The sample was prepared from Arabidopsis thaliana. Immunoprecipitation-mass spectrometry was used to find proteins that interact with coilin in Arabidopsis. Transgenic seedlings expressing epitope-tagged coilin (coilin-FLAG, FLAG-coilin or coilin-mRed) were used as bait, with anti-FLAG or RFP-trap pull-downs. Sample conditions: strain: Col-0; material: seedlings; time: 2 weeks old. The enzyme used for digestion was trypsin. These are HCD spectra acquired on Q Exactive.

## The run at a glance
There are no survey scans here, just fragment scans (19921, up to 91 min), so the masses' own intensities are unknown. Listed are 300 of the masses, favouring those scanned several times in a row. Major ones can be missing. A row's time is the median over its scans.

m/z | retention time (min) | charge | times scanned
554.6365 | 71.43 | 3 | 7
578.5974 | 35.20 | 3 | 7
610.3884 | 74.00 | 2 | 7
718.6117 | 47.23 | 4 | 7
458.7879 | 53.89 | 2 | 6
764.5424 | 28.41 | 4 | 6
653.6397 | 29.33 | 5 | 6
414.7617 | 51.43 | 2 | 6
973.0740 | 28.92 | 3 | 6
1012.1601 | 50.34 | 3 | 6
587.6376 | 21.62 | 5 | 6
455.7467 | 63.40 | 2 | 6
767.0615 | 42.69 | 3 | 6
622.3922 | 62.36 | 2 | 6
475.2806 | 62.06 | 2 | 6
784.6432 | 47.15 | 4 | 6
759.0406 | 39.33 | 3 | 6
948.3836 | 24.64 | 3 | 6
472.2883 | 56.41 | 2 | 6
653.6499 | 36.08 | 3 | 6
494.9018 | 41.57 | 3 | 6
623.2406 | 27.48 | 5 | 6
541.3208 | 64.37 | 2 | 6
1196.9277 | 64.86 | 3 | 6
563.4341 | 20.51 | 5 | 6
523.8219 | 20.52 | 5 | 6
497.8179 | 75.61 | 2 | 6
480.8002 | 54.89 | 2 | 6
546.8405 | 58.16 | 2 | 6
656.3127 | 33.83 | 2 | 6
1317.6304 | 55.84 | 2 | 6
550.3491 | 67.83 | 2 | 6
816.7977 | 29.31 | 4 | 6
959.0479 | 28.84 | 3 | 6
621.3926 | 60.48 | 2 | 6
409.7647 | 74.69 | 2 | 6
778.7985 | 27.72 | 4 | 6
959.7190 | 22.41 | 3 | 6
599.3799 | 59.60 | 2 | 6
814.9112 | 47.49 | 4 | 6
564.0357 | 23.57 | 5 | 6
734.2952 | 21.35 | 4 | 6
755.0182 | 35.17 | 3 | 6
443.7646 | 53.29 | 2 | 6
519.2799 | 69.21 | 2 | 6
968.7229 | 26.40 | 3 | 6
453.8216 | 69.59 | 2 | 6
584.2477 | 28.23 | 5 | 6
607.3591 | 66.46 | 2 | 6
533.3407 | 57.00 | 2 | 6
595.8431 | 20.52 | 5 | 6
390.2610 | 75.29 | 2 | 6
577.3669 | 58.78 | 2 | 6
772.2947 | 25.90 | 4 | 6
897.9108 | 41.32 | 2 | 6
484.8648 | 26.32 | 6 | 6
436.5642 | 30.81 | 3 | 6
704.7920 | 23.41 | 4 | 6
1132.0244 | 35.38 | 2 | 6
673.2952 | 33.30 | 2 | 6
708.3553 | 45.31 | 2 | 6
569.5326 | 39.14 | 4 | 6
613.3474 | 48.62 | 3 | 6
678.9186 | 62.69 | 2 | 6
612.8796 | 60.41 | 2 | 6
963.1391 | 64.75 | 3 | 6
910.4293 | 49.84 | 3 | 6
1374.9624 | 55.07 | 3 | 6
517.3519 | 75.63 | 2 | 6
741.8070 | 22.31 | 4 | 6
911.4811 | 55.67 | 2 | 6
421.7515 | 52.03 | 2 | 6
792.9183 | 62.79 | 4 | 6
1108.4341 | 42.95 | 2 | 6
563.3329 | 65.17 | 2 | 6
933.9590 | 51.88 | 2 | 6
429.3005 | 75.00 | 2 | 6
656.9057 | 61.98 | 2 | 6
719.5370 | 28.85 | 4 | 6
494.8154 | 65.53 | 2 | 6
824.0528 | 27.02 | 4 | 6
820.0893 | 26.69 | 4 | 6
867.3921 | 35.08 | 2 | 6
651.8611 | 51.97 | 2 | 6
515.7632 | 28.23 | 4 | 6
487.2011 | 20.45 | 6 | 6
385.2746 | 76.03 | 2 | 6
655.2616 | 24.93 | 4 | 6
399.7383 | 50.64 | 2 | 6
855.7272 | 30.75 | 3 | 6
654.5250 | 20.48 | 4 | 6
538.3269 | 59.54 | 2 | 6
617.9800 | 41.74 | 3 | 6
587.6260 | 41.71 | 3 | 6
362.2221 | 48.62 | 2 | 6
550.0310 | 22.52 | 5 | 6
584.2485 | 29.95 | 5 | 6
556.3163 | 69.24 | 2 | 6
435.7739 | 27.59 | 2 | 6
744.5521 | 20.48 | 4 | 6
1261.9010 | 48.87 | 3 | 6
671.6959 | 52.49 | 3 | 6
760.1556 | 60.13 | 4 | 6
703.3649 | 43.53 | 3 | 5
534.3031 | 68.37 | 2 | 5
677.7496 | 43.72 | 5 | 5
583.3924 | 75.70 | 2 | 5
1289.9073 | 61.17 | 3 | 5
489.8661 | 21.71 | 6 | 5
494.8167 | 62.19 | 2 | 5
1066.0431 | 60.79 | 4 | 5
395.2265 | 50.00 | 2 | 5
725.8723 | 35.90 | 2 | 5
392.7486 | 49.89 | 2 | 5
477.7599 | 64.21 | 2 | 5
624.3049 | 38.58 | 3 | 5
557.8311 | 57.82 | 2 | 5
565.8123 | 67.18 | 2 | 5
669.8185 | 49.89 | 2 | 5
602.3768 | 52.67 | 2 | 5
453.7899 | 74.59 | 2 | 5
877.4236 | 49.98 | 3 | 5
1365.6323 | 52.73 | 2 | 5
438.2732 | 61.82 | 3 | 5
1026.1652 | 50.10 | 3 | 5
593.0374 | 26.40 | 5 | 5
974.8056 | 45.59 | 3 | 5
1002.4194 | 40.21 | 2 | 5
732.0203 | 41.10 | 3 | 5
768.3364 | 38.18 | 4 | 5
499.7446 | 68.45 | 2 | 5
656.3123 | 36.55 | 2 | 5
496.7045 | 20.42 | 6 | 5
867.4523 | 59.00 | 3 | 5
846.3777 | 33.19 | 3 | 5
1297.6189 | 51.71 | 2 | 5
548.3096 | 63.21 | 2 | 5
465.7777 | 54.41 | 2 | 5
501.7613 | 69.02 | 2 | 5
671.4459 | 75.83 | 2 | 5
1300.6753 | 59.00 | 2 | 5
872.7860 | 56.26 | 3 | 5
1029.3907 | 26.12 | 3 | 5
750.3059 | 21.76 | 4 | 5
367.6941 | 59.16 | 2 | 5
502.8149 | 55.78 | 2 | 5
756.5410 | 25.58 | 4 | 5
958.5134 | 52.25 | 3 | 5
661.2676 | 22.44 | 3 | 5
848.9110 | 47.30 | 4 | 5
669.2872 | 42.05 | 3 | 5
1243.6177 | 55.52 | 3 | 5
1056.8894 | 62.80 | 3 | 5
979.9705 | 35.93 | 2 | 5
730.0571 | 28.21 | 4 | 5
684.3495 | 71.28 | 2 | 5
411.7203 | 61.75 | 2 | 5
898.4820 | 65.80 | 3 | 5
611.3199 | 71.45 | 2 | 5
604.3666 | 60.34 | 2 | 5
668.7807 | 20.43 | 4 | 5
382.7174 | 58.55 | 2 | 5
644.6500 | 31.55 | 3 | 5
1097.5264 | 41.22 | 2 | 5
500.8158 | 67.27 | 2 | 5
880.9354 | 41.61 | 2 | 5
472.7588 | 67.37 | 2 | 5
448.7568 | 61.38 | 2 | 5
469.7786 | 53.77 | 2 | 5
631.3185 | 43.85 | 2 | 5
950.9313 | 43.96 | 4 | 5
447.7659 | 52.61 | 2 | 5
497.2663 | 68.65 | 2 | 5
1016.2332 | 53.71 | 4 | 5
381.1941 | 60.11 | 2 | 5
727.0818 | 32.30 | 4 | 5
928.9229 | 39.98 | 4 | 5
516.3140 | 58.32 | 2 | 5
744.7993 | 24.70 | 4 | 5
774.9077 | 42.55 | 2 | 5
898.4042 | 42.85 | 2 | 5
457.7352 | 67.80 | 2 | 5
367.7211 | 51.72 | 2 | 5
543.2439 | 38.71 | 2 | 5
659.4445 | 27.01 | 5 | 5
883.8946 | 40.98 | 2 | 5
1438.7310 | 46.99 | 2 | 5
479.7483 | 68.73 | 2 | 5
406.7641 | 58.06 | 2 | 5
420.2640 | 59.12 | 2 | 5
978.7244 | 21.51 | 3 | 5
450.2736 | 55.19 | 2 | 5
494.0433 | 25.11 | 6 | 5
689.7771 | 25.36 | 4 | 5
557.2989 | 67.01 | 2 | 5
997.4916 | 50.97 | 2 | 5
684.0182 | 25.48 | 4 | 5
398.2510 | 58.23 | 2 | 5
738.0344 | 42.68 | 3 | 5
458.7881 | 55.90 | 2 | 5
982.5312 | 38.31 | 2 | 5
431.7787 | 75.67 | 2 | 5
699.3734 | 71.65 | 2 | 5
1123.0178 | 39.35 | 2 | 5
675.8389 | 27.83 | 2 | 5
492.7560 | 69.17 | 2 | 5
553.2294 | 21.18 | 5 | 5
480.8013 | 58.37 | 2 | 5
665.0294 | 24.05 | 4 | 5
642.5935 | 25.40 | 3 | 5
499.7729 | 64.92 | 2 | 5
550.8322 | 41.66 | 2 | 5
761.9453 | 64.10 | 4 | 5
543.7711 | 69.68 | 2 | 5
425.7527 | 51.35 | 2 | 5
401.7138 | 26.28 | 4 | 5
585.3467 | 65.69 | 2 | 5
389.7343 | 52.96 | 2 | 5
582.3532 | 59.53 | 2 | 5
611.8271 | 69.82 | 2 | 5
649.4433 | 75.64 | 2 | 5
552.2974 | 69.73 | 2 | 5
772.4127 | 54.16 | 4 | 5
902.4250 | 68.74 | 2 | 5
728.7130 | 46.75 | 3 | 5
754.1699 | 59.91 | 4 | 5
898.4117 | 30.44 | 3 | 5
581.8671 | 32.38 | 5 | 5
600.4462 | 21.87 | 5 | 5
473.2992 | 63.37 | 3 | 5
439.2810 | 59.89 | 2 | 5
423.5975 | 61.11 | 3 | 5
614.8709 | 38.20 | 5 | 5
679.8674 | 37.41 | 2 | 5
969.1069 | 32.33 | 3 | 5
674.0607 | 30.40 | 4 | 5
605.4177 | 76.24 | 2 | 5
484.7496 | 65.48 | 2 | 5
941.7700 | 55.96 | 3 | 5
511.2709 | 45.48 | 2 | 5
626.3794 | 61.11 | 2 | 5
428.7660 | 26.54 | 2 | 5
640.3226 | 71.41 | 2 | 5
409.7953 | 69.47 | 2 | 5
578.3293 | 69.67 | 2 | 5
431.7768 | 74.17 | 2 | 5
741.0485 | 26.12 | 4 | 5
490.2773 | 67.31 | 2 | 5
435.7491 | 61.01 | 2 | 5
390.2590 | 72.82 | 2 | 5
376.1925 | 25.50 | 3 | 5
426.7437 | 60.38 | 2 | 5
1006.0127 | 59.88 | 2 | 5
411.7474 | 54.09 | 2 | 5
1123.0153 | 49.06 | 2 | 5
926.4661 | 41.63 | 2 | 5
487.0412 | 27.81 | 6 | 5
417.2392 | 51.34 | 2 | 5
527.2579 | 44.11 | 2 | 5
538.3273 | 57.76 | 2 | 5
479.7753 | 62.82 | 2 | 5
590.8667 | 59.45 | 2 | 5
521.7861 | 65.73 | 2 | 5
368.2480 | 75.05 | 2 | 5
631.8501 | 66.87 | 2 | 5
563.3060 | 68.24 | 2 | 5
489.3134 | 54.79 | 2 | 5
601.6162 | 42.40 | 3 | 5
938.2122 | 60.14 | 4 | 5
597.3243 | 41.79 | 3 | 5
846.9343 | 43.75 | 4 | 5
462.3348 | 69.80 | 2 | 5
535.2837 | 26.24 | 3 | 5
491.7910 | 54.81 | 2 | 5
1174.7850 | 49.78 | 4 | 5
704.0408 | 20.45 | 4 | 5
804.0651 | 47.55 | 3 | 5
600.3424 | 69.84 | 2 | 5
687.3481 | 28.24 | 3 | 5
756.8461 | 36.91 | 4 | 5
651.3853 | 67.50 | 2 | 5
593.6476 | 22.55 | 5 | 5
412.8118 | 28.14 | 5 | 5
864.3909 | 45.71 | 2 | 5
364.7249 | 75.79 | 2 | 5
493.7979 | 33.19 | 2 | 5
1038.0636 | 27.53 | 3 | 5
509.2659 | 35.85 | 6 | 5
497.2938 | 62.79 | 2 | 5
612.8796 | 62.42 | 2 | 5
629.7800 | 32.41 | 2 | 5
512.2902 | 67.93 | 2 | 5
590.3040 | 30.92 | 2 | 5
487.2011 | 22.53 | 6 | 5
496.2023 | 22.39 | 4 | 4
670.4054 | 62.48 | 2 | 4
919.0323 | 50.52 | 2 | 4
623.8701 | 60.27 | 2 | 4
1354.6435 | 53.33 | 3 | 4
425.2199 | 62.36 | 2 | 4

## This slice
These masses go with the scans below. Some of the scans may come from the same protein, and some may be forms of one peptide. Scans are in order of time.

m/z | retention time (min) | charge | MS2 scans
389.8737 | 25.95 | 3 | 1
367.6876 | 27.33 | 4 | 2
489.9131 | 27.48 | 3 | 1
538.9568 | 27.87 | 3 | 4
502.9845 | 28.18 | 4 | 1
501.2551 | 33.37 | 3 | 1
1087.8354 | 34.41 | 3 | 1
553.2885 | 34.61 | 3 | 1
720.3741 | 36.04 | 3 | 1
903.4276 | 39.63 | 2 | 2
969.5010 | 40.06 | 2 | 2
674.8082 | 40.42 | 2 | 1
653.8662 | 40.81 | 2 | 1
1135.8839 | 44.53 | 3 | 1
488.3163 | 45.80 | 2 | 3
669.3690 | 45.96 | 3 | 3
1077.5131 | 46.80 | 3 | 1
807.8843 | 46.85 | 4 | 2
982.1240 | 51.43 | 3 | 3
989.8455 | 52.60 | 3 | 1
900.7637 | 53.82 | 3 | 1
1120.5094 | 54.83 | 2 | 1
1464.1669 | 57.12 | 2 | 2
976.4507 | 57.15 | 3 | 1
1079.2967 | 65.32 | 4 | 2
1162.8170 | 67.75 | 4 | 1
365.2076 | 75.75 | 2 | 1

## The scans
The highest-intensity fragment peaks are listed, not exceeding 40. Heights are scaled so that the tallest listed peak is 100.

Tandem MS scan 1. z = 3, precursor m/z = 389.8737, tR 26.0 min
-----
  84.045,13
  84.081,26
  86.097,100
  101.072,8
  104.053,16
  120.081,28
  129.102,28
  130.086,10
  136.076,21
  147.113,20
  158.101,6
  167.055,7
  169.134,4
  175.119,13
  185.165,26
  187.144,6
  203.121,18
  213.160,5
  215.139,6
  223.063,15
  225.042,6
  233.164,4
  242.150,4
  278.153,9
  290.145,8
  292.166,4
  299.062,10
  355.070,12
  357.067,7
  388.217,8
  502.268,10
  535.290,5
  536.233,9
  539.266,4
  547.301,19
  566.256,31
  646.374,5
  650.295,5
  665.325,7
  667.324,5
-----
Proposed sequence: YKEDIQLMK
Confidence: confident
Protein: Beta-glucosidase 23 (BGLU23, Q9SR37) (or a close relative)
Fragment matches: imm(E-H2O) 84.045; imm(K-NH3) 84.081; imm(L/I) 86.097; imm(Q) 101.072; imm(M) 104.053; y1-H2O 129.102; y1-NH3 130.086; imm(Y) 136.076; y1 147.113; y2 278.153; b2 292.166; y4-NH3 502.268; b4 536.233

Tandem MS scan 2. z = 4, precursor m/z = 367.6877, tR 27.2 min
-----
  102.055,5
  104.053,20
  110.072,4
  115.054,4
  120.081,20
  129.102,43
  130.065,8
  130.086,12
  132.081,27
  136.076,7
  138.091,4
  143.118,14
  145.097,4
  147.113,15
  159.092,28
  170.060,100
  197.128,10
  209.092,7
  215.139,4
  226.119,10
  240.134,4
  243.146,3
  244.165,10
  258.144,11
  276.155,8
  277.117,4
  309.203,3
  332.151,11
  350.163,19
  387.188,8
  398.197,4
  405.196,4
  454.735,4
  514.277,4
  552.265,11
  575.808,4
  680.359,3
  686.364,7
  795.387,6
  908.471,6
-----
Proposed sequence: WMNKLDKFEEK
Confidence: confident
Protein: S5 DRBM domain-containing protein (At1g64880, A0A178WD24)
Fragment matches: imm(E) 102.055; imm(M) 104.053; imm(F) 120.081; y1-H2O 129.102; y1-NH3 130.086; y1 147.113; imm(W) 159.092; y2-H2O 258.144; y2 276.155; y3-H2O 387.188; y6++ 398.197; y3 405.196; y7++ 454.735; y4 552.265; y9++ 575.808; y5 680.359; y6 795.387; y7 908.471

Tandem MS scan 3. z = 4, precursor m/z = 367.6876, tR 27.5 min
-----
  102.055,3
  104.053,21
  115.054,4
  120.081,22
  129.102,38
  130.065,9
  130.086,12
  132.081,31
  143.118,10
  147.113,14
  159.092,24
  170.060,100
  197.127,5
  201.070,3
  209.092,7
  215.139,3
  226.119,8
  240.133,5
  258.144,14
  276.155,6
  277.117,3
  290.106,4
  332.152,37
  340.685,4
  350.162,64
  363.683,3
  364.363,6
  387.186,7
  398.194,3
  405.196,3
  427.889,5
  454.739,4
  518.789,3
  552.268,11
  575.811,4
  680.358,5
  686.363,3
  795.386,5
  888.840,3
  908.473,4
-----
The same precursor as scan 2 and at about the same time. Recurring here: scan 2's y3, y4, y5, y6, y6++, y7, y7++ and y9++.
Proposed sequence: WMNKLDKFEEK
Confidence: confident
Protein: S5 DRBM domain-containing protein (At1g64880, A0A178WD24)
Fragment matches: imm(E) 102.055; imm(M) 104.053; imm(F) 120.081; y1-H2O 129.102; y1-NH3 130.086; y1 147.113; imm(W) 159.092; y2-H2O 258.144; y2 276.155; y5++ 340.685; y3-H2O 387.186; y6++ 398.194; y3 405.196; y10+++ 427.889; y7++ 454.739; y8++ 518.789; y4 552.268; y9++ 575.811; y5 680.358; y6 795.386; y7 908.473

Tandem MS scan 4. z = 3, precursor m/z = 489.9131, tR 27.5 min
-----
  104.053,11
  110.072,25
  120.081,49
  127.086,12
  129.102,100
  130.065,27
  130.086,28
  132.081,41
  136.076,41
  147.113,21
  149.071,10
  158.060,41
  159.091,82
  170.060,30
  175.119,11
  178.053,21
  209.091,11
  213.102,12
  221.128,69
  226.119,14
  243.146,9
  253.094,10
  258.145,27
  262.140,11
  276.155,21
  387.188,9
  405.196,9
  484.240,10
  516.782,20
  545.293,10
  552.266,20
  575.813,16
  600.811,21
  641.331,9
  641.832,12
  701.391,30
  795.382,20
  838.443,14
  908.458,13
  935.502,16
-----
Same neutral mass as scan 3, in a different charge state and at about the same time. Recurring here: that scan's y1, y2, y3, y4, y6, y7 and y9++.
Proposed sequence: WMNKLDKFEEK
Confidence: confident
Protein: S5 DRBM domain-containing protein (At1g64880, A0A178WD24)
Fragment matches: imm(M) 104.053; imm(F) 120.081; y1-H2O 129.102; y1-NH3 130.086; y1 147.113; imm(W) 159.091; y2-H2O 258.145; y2 276.155; y3-H2O 387.188; y3 405.196; precursor-NH3+++ 484.240; y4 552.266; y9++ 575.813; y10++ 641.331; y10++ isotope 641.832; y6 795.382; y7 908.458

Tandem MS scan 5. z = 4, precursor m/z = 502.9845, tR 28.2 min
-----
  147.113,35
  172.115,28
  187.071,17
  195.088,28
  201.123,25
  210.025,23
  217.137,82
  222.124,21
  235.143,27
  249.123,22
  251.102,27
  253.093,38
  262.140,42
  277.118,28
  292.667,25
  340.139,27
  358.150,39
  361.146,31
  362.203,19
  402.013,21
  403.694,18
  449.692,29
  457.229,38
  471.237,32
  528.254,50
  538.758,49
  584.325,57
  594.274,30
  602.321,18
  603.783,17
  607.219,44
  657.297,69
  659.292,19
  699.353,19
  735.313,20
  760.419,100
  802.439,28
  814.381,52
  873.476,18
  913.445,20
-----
Proposed sequence: HGYIGEFEYVDDHRSGK
Confidence: confident
Protein: Small ribosomal subunit protein uS8z/uS8w (RPS15AA, P42798) (or a close relative)
Fragment matches: y1 147.113; GE internal 187.071; b2 195.088; EF-CO internal 249.123; DH internal 253.093; EF internal 277.118; y5++ 292.667; b3-H2O 340.139; b3 358.150; y8++ 457.229; b4 471.237; b5 528.254; y9++ 538.758; y5 584.325; y10-H2O++ 594.274; b6 657.297; y6 699.353; y7 814.381; y8 913.445

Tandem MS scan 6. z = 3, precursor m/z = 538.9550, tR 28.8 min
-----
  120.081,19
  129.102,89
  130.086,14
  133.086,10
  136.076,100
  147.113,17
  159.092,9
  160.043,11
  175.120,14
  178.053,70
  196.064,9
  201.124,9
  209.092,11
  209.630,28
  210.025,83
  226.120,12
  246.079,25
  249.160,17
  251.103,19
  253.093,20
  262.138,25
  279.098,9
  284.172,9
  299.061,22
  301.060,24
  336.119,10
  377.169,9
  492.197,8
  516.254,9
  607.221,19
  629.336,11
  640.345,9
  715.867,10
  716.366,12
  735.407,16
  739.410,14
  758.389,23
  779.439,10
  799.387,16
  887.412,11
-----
Proposed sequence: VGDYVDVKVN(+0.98)GAIHK
Confidence: likely
Protein: Large ribosomal subunit protein eL21z/eL21y (RPL21A, Q43291) (or a close relative), if the peptide is right
Fragment matches: a2 129.102; y1-NH3 130.086; imm(Y) 136.076; y1 147.113; y2 284.172; GDY internal 336.119; y6 640.345; y7 739.410; y14++ 758.389

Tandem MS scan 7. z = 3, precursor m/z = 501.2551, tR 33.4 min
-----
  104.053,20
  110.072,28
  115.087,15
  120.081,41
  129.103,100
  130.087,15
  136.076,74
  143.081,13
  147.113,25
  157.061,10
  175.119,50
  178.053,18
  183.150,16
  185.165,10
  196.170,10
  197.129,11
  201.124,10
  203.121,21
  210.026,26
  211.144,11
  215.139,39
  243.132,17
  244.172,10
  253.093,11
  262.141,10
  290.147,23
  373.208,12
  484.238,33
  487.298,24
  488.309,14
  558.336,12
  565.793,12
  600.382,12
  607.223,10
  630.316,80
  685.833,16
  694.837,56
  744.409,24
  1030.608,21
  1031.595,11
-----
Proposed sequence: LEEEIRELAEDR
Confidence: probable
Protein: S5 DRBM domain-containing protein (At1g64880, A0A178WD24)
Fragment matches: y1 175.119; a2 215.139; b2 243.132; y2 290.147; y9++ 565.793; y10++ 630.316; y11-H2O++ 685.833; y11++ 694.837

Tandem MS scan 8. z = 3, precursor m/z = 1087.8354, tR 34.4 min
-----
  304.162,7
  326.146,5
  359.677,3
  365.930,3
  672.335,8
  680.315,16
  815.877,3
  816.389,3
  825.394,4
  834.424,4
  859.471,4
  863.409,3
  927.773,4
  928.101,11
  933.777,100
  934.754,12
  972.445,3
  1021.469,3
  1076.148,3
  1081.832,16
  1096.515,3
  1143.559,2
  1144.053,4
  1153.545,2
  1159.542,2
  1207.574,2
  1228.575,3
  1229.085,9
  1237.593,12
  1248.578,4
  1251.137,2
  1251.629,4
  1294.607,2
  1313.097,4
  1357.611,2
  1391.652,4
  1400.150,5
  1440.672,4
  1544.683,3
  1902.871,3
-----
Proposed sequence: EAFDPNNPANYGVIERDNVQGGGEEREER
Confidence: probable
Protein: S5 DRBM domain-containing protein (At1g64880, A0A178WD24)
Fragment matches: y2 304.162; PNN internal 326.146; y5++ 359.677; y12++ 680.315; y14++ 815.877; precursor-H2O+++ 1081.832; y19++ 1096.515; y20++ 1153.545; y11-NH3 1228.575; y22-NH3++ 1229.085; y22++ 1237.593; y23++ 1294.607; y25-NH3++ 1391.652; y25++ 1400.150; b17 1902.871

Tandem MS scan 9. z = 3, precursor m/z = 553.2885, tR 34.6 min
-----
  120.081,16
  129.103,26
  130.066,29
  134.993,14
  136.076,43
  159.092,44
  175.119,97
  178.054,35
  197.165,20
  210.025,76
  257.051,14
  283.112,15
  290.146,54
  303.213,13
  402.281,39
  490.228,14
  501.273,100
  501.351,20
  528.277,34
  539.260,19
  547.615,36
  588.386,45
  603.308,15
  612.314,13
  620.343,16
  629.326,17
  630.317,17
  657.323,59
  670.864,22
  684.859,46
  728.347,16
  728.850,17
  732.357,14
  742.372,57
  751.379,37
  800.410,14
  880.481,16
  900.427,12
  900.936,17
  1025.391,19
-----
Compared with scan 7, this peptide measures about 156.10 Da heavier. Shared peaks include scan 7's y1, y2 and y10++.
Proposed sequence: RLEEEIRELAEDR
Confidence: confident
Protein: S5 DRBM domain-containing protein (At1g64880, A0A178WD24)
Fragment matches: y1 175.119; y2 290.146; y4 490.228; y8++ 501.273; b4 528.277; precursor-NH3+++ 547.615; y5 603.308; b10++ 620.343; a5 629.326; y10++ 630.317; b5 657.323; b11++ 684.859; y6 732.357; b12++ 742.372; y12++ 751.379

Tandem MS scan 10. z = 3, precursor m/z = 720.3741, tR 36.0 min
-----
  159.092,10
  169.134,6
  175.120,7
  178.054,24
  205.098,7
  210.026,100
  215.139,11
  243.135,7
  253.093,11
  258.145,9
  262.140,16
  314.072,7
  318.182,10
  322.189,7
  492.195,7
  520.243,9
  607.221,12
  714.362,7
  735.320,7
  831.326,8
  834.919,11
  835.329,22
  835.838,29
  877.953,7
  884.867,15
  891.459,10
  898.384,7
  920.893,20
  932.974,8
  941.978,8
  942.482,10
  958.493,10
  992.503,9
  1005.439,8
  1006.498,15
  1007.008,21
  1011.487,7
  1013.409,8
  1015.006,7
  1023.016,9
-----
Proposed sequence: LEEEIRELAEDRNALTEK via the M+1 peak
Confidence: probable
Protein: S5 DRBM domain-containing protein (At1g64880, A0A178WD24)
Fragment matches: a2 215.139; b2 243.135; y2-H2O 258.145; precursor-NH3+++ 714.362; b14++ 834.919; b15++ 891.459; b16-H2O++ 932.974; b16++ 941.978; b16++ isotope 942.482; y16++ 958.493; b17++ 1006.498; b17++ isotope 1007.008; y17++ 1023.016

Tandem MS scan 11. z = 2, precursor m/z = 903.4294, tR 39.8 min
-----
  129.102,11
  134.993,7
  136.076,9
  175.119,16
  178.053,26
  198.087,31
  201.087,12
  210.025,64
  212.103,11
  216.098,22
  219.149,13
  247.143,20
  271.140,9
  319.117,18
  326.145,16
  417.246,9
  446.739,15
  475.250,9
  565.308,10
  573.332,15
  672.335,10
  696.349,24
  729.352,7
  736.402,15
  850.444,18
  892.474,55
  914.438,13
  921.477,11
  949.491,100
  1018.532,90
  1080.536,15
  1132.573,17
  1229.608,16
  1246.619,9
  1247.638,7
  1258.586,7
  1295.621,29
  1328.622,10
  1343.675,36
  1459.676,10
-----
Proposed sequence: EAFDPNNPANYGVIER
Confidence: confident
Protein: S5 DRBM domain-containing protein (At1g64880, A0A178WD24)
Fragment matches: imm(Y) 136.076; y1 175.119; b2 201.087; PNN internal 326.145; y3 417.246; y5 573.332; y12++ 672.335; y6 736.402; y7 850.444; y8 921.477; y9 1018.532; y10 1132.573; y11 1246.619; y12 1343.675

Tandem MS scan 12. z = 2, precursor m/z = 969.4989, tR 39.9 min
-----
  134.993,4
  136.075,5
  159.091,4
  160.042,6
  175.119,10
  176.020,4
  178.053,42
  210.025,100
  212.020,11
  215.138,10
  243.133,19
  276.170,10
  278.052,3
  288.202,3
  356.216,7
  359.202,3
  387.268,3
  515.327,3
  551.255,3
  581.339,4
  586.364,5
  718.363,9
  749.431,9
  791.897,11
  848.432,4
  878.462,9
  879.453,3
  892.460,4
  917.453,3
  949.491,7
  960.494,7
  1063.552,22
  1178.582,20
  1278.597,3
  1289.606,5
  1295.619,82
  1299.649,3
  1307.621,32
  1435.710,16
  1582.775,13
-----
Proposed sequence: ELIFKEDGQEYAQVLR
Confidence: confident
Protein: Eukaryotic translation initiation factor 4C (MXH1.2, F4K1D3)
Fragment matches: imm(Y) 136.075; y1 175.119; a2 215.138; b2 243.133; FK internal 276.170; y2 288.202; b3 356.216; y3 387.268; y4 515.327; y5 586.364; y12++ 718.363; y6 749.431; y13++ 791.897; y14++ 848.432; y7 878.462; precursor-H2O++ 960.494; y9 1063.552; y10 1178.582; y11-H2O 1289.606; y11 1307.621; y12 1435.710; y13 1582.775

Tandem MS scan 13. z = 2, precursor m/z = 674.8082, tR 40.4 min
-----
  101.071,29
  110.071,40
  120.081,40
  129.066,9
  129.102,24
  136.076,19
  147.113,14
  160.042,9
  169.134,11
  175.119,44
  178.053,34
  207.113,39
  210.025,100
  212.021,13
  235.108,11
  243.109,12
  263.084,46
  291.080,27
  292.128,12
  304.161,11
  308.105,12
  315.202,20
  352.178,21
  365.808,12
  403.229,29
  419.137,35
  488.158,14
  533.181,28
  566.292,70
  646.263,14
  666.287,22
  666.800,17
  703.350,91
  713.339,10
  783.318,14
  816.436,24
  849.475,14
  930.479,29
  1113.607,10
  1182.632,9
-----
Proposed sequence: C(+39.99)FQNLHYVER
Confidence: likely
Protein: S5 DRBM domain-containing protein (At1g64880, A0A178WD24), if the peptide is right
Fragment matches: imm(Q) 101.071; imm(H) 110.071; imm(F) 120.081; imm(Y) 136.076; y1 175.119; QN internal 243.109; a2 263.084; b2 291.080; y2 304.161; y5++ 352.178; y3 403.229; b3 419.137; b4 533.181; y4 566.292; b5 646.263; precursor-NH3++ 666.287; y5 703.350; b6 783.318; y6 816.436; y7 930.479

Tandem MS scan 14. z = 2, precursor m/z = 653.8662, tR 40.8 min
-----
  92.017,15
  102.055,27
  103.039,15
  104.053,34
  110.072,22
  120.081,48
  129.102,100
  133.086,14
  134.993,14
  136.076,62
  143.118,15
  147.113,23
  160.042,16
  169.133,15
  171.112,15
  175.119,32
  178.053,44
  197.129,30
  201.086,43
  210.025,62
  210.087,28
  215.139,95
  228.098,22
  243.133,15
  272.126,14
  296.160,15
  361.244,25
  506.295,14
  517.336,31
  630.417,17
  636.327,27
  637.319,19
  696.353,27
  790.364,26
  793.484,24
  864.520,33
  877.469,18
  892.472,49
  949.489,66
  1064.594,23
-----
Proposed sequence: EIAEAYLGVTIK
Confidence: confident
Protein: Heat shock 70 kDa protein 1 (HSP70-1, P22953)
Fragment matches: a1 102.055; y1-H2O 129.102; imm(Y) 136.076; y1 147.113; a2 215.139; b2 243.133; AEA internal 272.126; b3-H2O 296.160; y3 361.244; y5 517.336; y6 630.417; y7 793.484; y8 864.520; y10 1064.594

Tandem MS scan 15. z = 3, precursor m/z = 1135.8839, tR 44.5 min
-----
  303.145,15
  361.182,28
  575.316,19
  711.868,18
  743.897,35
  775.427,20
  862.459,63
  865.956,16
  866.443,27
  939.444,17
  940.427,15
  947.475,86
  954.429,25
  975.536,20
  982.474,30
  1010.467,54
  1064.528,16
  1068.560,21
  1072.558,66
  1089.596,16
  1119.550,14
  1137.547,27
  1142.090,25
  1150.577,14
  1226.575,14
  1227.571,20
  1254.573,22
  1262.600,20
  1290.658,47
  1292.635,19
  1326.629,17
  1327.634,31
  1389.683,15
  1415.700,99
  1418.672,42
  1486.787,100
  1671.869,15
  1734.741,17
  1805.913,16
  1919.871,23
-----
Proposed sequence: YRPSSAYNAPFYTTN(+0.98)GGAPVSNNISSLTIGER
Confidence: likely
Protein: Catalase-3 (CAT3, Q42547), if the peptide is right
Fragment matches: b2-NH3 303.145; y3 361.182; y5 575.316; y14++ 743.897; y7 775.427; y8 862.459; b8 939.444; y9 975.536; a9 982.474; b9 1010.467; y10-NH3 1072.558; y10 1089.596; b11 1254.573; y12 1290.658; y14 1486.787; y17 1671.869; b15 1734.741; b18 1919.871

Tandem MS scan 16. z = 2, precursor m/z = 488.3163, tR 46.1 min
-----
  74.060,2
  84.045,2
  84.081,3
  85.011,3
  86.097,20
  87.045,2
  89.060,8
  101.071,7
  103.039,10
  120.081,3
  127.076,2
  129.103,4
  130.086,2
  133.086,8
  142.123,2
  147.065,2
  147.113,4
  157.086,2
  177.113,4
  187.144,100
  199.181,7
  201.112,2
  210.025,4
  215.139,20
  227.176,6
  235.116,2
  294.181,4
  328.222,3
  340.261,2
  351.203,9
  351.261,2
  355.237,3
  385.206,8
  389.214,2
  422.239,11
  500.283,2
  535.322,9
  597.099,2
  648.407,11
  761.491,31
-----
Proposed sequence: TILLLAGFK
Confidence: confident
Protein: S5 DRBM domain-containing protein (At1g64880, A0A178WD24)
Fragment matches: a1 74.060; imm(K-NH3) 84.081; imm(L/I) 86.097; imm(F) 120.081; y1-H2O 129.103; y1-NH3 130.086; y1 147.113; a2 187.144; IL-CO internal 199.181; b2 215.139; IL internal 227.176; y2 294.181; b3 328.222; ILL internal 340.261; y3 351.203; y4 422.239; y5 535.322; y6 648.407; y7 761.491

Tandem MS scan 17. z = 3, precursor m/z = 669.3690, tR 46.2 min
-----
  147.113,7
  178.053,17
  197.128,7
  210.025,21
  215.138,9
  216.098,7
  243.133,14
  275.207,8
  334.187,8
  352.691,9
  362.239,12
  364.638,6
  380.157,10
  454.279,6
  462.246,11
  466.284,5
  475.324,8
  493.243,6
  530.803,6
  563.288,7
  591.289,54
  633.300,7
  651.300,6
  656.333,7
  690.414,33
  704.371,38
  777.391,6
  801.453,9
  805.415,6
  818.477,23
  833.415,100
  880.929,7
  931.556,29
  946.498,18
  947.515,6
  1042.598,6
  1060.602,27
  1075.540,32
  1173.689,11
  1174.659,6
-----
Proposed sequence: YVVSLWRRLSNVAGETR
Confidence: possible
Protein: DUF7906 domain-containing protein (AXX17_At5g57430, A0A178UTU7), if the peptide is right
Fragment matches: b8++ 530.803; b14++ 801.453; y8 833.415; y9 946.498; b8-H2O 1042.598; b8 1060.602; b9 1173.689

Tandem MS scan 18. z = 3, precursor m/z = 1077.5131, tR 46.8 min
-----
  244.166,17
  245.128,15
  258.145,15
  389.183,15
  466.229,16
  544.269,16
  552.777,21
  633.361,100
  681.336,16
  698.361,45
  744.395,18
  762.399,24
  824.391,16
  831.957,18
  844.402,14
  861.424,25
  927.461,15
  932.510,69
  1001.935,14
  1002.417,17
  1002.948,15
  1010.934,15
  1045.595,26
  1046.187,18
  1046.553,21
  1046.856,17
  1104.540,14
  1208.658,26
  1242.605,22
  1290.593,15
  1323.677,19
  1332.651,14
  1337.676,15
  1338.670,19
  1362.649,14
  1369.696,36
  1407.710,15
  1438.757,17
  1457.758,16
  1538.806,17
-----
Proposed sequence: QRQGLDYKDIDAEDEEDYLGIEPFIEK via the M+2 peak
Confidence: probable
Protein: S5 DRBM domain-containing protein (At1g64880, A0A178WD24)
Fragment matches: PF internal 245.128; y2-H2O 258.145; b9-NH3++ 544.269; b9++ 552.777; y5 633.361; b6-NH3 681.336; b6 698.361; y6-H2O 744.395; y6 762.399; b14++ 824.391; b7-NH3 844.402; b7 861.424; y8 932.510; b17-H2O++ 1001.935; b17-NH3++ 1002.417; b17++ 1010.934; y9 1045.595; b9 1104.540; y10 1208.658; y11 1323.677; b11 1332.651

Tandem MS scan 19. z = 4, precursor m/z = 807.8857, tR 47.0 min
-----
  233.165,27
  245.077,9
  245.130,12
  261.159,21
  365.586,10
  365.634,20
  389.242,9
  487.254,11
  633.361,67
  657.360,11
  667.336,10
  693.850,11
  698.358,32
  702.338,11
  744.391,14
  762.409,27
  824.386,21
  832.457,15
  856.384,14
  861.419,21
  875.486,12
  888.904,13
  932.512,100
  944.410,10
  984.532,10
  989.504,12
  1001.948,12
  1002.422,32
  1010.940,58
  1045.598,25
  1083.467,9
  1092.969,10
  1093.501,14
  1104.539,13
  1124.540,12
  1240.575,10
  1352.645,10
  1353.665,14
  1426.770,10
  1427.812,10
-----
Proposed sequence: QRQGLDYKDIDAEDEEDYLGIEPFIEK
Confidence: confident
Protein: S5 DRBM domain-containing protein (At1g64880, A0A178WD24)
Fragment matches: FI-CO internal 233.165; ED internal 245.077; PF internal 245.130; FI internal 261.159; y3 389.242; IEPF internal 487.254; y5 633.361; b12-NH3++ 693.850; b6 698.358; b12++ 702.338; y6-H2O 744.391; y6 762.409; b14++ 824.386; b7 861.419; y7 875.486; b15++ 888.904; y8 932.512; b16-H2O++ 944.410; b8 989.504; b17-H2O++ 1001.948; b17-NH3++ 1002.422; b17++ 1010.940; y9 1045.598; b18-H2O++ 1083.467; b9 1104.539

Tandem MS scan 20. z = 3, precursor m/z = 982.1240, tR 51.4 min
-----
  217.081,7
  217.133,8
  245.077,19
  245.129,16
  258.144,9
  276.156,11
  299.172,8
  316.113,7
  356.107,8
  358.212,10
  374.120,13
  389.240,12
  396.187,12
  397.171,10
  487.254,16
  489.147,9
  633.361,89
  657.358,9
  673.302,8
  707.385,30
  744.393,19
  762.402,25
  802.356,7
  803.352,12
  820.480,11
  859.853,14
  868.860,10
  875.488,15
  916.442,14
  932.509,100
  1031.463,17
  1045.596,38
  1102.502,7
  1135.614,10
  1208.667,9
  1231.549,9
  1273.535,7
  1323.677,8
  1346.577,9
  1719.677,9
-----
Against scan 19, this peptide measures about 284.16 Da lighter. The peaks in common include scan 19's y3, y5, y6, y7, y8 and y9. Moved by the same mass, divided by the ion's charge: scan 19's b17++ to 868.860 (b15++ here).
Proposed sequence: QGLDYKDIDAEDEEDYLGIEPFIEK
Confidence: probable
Protein: S5 DRBM domain-containing protein (At1g64880, A0A178WD24)
Fragment matches: ED-CO internal 217.081; PF-CO internal 217.133; ED internal 245.077; PF internal 245.129; y2-H2O 258.144; y2 276.156; b3 299.172; DAE internal 316.113; EDE-H2O internal 356.107; PFI internal 358.212; EDE internal 374.120; y3 389.240; b4-H2O 396.187; b4-NH3 397.171; IEPF internal 487.254; DEED internal 489.147; y5 633.361; b12-H2O++ 673.302; y6-H2O 744.393; y6 762.402; b7-NH3 803.352; b15-H2O++ 859.853; b15++ 868.860; y7 875.488; b8-NH3 916.442; y8 932.509; b9-NH3 1031.463; y9 1045.596; b10-NH3 1102.502; y10 1208.667; b11-NH3 1231.549; y11 1323.677; b12-NH3 1346.577; b15-NH3 1719.677

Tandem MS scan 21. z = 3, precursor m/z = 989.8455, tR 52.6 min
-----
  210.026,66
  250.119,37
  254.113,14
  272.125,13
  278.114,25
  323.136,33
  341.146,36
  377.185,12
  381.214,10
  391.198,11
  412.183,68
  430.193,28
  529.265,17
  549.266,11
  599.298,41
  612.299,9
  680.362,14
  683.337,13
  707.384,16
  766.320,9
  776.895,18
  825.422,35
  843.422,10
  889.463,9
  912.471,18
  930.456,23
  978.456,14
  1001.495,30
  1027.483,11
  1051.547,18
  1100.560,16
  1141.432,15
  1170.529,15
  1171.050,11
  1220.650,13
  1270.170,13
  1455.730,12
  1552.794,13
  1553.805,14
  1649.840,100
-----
Proposed sequence: (+42.01)-AASSAVTANYVLKPPPFALDALEPHMSK
Confidence: probable
Protein: Superoxide dismutase [Fe] 1, chloroplastic (FSD1, P21276)
Fragment matches: NY-CO internal 250.119; b3-H2O 254.113; b3 272.125; NY internal 278.114; b4-H2O 341.146; NYV internal 377.185; b5-H2O 412.183; b5 430.193; b6 529.265; y5 599.298; b7-H2O 612.299; b8-H2O 683.337; y14++ 776.895; y15++ 825.422; y16++ 889.463; y8 912.471; b10 978.456; y9 1027.483; y13 1455.730; y14 1552.794; y14 isotope 1553.805; y15 1649.840

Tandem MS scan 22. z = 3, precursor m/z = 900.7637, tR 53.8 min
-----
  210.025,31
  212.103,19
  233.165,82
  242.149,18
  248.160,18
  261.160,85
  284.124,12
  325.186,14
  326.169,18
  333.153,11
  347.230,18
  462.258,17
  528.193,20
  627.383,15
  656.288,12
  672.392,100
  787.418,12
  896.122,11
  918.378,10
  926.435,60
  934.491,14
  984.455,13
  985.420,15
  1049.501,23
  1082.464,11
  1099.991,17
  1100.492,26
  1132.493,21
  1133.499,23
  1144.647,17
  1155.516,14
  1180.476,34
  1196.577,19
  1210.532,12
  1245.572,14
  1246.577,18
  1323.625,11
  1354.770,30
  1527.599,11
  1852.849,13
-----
Proposed sequence: LFIQTMDPADEDKFDFDPLDVTK
Confidence: confident
Protein: Catalase-3 (CAT3, Q42547)
Fragment matches: a2 233.165; IQ internal 242.149; y2 248.160; b2 261.160; DPA internal 284.124; DPL internal 326.169; y3 347.230; y4 462.258; PADED internal 528.193; PADEDK internal 656.288; y6 672.392; y7 787.418; y16++ 926.435; y8 934.491; y19++ 1099.991; y19++ isotope 1100.492; y20-NH3++ 1155.516; y10 1196.577

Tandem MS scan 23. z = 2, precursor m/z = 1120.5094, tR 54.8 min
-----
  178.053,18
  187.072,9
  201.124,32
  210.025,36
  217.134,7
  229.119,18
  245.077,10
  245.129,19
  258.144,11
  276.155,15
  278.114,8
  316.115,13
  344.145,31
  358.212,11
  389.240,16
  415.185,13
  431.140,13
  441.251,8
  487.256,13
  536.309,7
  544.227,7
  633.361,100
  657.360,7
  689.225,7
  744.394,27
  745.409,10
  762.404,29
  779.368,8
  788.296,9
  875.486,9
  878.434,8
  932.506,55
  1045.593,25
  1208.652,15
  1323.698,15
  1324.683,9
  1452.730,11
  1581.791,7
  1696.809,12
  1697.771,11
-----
Relative to scan 20, the neutral mass is about 704.35 Da lighter. The peaks in common include scan 20's y3, y5, y6, y7, y8, y9, y10 and y11.
Proposed sequence: DIDAEDEEDYLGIEPFIEK
Confidence: confident
Protein: S5 DRBM domain-containing protein (At1g64880, A0A178WD24)
Fragment matches: DA internal 187.072; a2 201.124; PF-CO internal 217.134; b2 229.119; ED internal 245.077; PF internal 245.129; y2-H2O 258.144; y2 276.155; DAE internal 316.115; b3 344.145; PFI internal 358.212; y3 389.240; b4 415.185; DAED internal 431.140; IEPF internal 487.256; y4 536.309; b5 544.227; y5 633.361; y6-H2O 744.394; y6 762.404; b7 788.296; y7 875.486; y8 932.506; y9 1045.593; y10 1208.652; y11 1323.698; y12 1452.730; y14 1696.809

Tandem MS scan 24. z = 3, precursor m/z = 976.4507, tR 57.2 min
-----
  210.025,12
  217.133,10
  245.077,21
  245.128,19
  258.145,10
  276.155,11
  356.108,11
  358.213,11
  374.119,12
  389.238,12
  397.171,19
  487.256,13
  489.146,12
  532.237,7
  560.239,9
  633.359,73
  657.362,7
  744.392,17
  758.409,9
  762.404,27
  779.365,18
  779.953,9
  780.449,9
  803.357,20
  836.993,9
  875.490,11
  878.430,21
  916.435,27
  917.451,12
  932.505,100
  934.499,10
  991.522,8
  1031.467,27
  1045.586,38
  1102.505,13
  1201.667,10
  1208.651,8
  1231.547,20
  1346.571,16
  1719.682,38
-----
Relative to scan 20, the neutral mass is about 17.02 Da lighter. Recurring here: scan 20's y2, y3, y5, y6, y7, y8, y9 and y10.
Proposed sequence: (-17.03)-QGLDYKDIDAEDEEDYLGIEPFIEK
Confidence: confident
Protein: S5 DRBM domain-containing protein (At1g64880, A0A178WD24)
Fragment matches: PF-CO internal 217.133; ED internal 245.077; PF internal 245.128; y2-H2O 258.145; y2 276.155; EDE-H2O internal 356.108; PFI internal 358.213; EDE internal 374.119; y3 389.238; b4 397.171; IEPF internal 487.256; DEED internal 489.146; a5 532.237; b5 560.239; y5 633.359; y6-H2O 744.392; y6 762.404; b7 803.357; y7 875.490; b8 916.435; y8 932.505; b9 1031.467; y9 1045.586; b10 1102.505; y10 1208.651; b11 1231.547; b12 1346.571; b15 1719.682

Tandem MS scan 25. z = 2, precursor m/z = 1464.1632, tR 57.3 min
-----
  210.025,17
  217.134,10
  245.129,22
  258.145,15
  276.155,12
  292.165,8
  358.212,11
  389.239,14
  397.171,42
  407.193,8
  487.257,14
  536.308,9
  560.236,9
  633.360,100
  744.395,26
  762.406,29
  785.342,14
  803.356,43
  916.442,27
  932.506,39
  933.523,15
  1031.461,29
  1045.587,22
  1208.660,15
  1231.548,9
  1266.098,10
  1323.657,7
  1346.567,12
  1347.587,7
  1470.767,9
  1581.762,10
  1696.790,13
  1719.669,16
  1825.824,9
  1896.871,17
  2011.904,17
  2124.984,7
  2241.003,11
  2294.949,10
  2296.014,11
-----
The same neutral mass as scan 24, in a different charge state and at about the same time. Shared peaks include scan 24's b15, y2, y3, y5, y6, y8, y9 and y10.
Proposed sequence: (-17.03)-QGLDYKDIDAEDEEDYLGIEPFIEK
Confidence: probable
Protein: S5 DRBM domain-containing protein (At1g64880, A0A178WD24)
Fragment matches: PF-CO internal 217.134; PF internal 245.129; y2-H2O 258.145; y2 276.155; YK internal 292.165; PFI internal 358.212; y3 389.239; b4 397.171; DYK internal 407.193; IEPF internal 487.257; y4 536.308; b5 560.236; y5 633.360; y6-H2O 744.395; y6 762.406; b7-H2O 785.342; b7 803.356; b8 916.442; y8 932.506; b9 1031.461; y9 1045.587; y10 1208.660; b11 1231.548; y21++ 1266.098; b12 1346.567; y13 1581.762; y14 1696.790; b15 1719.669; y15 1825.824; y16 1896.871; y17 2011.904; y18 2124.984; b20 2294.949

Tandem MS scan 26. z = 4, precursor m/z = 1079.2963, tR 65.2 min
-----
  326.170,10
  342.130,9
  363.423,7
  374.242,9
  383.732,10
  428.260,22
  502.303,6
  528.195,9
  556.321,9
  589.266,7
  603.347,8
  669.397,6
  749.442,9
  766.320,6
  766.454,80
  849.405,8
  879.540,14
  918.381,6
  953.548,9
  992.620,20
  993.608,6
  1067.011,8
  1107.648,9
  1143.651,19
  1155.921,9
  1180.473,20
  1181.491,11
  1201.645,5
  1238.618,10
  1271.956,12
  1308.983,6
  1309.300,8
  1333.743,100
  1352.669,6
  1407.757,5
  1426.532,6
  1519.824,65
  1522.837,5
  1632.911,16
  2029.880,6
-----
Proposed sequence: LFIQTMDPADEDKFDFDPLDVTKIWPEDILPLQPVGR
Confidence: probable
Protein: Catalase-3 (CAT3, Q42547)
Fragment matches: DPL internal 326.170; PED internal 342.130; b3 374.242; y7++ 383.732; y4 428.260; b4 502.303; PADED internal 528.195; y5 556.321; b5 603.347; y6 669.397; y7 766.454; b7 849.405; y8 879.540; y9 992.620; y10 1107.648; y20++ 1143.651; y30+++ 1155.921; y12 1333.743; y13 1519.824; y14 1632.911

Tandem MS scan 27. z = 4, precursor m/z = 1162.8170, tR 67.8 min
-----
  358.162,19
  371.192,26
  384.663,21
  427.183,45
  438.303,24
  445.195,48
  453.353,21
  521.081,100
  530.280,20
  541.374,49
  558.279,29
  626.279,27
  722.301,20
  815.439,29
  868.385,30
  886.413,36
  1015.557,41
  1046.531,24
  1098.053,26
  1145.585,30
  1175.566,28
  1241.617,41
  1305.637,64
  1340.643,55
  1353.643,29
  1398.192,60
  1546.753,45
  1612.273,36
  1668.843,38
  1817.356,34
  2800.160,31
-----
Proposed sequence: IEDSIEQAIQWLEGNQLAEADEFEDKMKELESIC(+57.02)NPIIAK via the M+1 peak
Confidence: possible
Protein: Heat shock 70 kDa protein 1 (HSP70-1, P22953), if the peptide is right
Fragment matches: b3 358.162; IEQ internal 371.192; b4-H2O 427.183; b4 445.195; a5 530.280; y5 541.374; b5 558.279; y7 815.439; b8 886.413; y9 1015.557; y23++ 1340.643; y27++ 1546.753

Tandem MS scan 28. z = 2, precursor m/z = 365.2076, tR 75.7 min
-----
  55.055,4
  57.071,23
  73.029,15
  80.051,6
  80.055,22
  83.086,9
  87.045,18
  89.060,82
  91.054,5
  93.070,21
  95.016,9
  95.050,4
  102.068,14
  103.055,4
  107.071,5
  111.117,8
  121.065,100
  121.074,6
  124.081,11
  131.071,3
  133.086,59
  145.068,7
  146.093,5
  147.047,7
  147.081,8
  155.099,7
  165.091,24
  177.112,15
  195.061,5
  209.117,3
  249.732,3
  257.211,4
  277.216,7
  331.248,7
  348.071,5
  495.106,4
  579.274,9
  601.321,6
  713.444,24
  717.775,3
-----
Proposed sequence: not identified

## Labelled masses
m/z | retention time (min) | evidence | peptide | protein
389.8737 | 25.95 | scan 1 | YKEDIQLMK | BGLU23 (or a close relative)
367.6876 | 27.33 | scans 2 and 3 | WMNKLDKFEEK | S5 DRBM domain-containing protein (A0A178WD24)
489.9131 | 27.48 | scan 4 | WMNKLDKFEEK | S5 DRBM domain-containing protein (A0A178WD24)
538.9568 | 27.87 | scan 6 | VGDYVDVKVN(+0.98)GAIHK (uncertain) | RPL21A (or a close relative), if the peptide is right
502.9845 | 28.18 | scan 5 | HGYIGEFEYVDDHRSGK | RPS15AA (or a close relative)
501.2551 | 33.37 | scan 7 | LEEEIRELAEDR | S5 DRBM domain-containing protein (A0A178WD24)
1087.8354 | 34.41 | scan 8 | EAFDPNNPANYGVIERDNVQGGGEEREER | S5 DRBM domain-containing protein (A0A178WD24)
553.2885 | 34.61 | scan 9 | RLEEEIRELAEDR | S5 DRBM domain-containing protein (A0A178WD24)
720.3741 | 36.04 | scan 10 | LEEEIRELAEDRNALTEK via the M+1 peak | S5 DRBM domain-containing protein (A0A178WD24)
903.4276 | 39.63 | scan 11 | EAFDPNNPANYGVIER | S5 DRBM domain-containing protein (A0A178WD24)
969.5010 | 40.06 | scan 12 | ELIFKEDGQEYAQVLR | MXH1.2
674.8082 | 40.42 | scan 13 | C(+39.99)FQNLHYVER (uncertain) | S5 DRBM domain-containing protein (A0A178WD24), if the peptide is right
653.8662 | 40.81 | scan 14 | EIAEAYLGVTIK | HSP70-1
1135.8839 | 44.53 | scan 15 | YRPSSAYNAPFYTTN(+0.98)GGAPVSNNISSLTIGER (uncertain) | CAT3, if the peptide is right
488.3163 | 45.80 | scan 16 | TILLLAGFK | S5 DRBM domain-containing protein (A0A178WD24)
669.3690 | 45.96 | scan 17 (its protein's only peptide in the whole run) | YVVSLWRRLSNVAGETR (uncertain) | DUF7906 domain-containing protein (A0A178UTU7), if the peptide is right (rests on one peptide)
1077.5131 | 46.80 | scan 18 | QRQGLDYKDIDAEDEEDYLGIEPFIEK via the M+2 peak | S5 DRBM domain-containing protein (A0A178WD24)
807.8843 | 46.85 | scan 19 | QRQGLDYKDIDAEDEEDYLGIEPFIEK | S5 DRBM domain-containing protein (A0A178WD24)
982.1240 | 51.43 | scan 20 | QGLDYKDIDAEDEEDYLGIEPFIEK | S5 DRBM domain-containing protein (A0A178WD24)
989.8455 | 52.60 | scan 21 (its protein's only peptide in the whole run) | (+42.01)-AASSAVTANYVLKPPPFALDALEPHMSK | FSD1 (rests on one peptide)
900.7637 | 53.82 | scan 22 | LFIQTMDPADEDKFDFDPLDVTK | CAT3
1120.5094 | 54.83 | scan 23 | DIDAEDEEDYLGIEPFIEK | S5 DRBM domain-containing protein (A0A178WD24)
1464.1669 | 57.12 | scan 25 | (-17.03)-QGLDYKDIDAEDEEDYLGIEPFIEK | S5 DRBM domain-containing protein (A0A178WD24)
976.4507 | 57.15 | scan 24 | (-17.03)-QGLDYKDIDAEDEEDYLGIEPFIEK | S5 DRBM domain-containing protein (A0A178WD24)
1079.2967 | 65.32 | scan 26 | LFIQTMDPADEDKFDFDPLDVTKIWPEDILPLQPVGR | CAT3
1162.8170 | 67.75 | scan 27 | IEDSIEQAIQWLEGNQLAEADEFEDKMKELESIC(+57.02)NPIIAK via the M+1 peak (uncertain) | HSP70-1, if the peptide is right
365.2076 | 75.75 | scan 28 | unlabelled | -

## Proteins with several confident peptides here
- Scans 2, 3, 4, 7, 8, 9, 10, 11, 16, 18, 19, 20, 23, 24 and 25: 10 peptides of S5 DRBM domain-containing protein (At1g64880, A0A178WD24). These scans cover residues 99-125, 191-201, 245-273, 330-348 and 461-469 of its 515 residues. Scan 13 may belong here too.
- Scans 22 and 26: 2 peptides of Catalase-3 (CAT3, Q42547). These scans cover residues 269-305 of its 492 residues. Scan 15 may belong here too.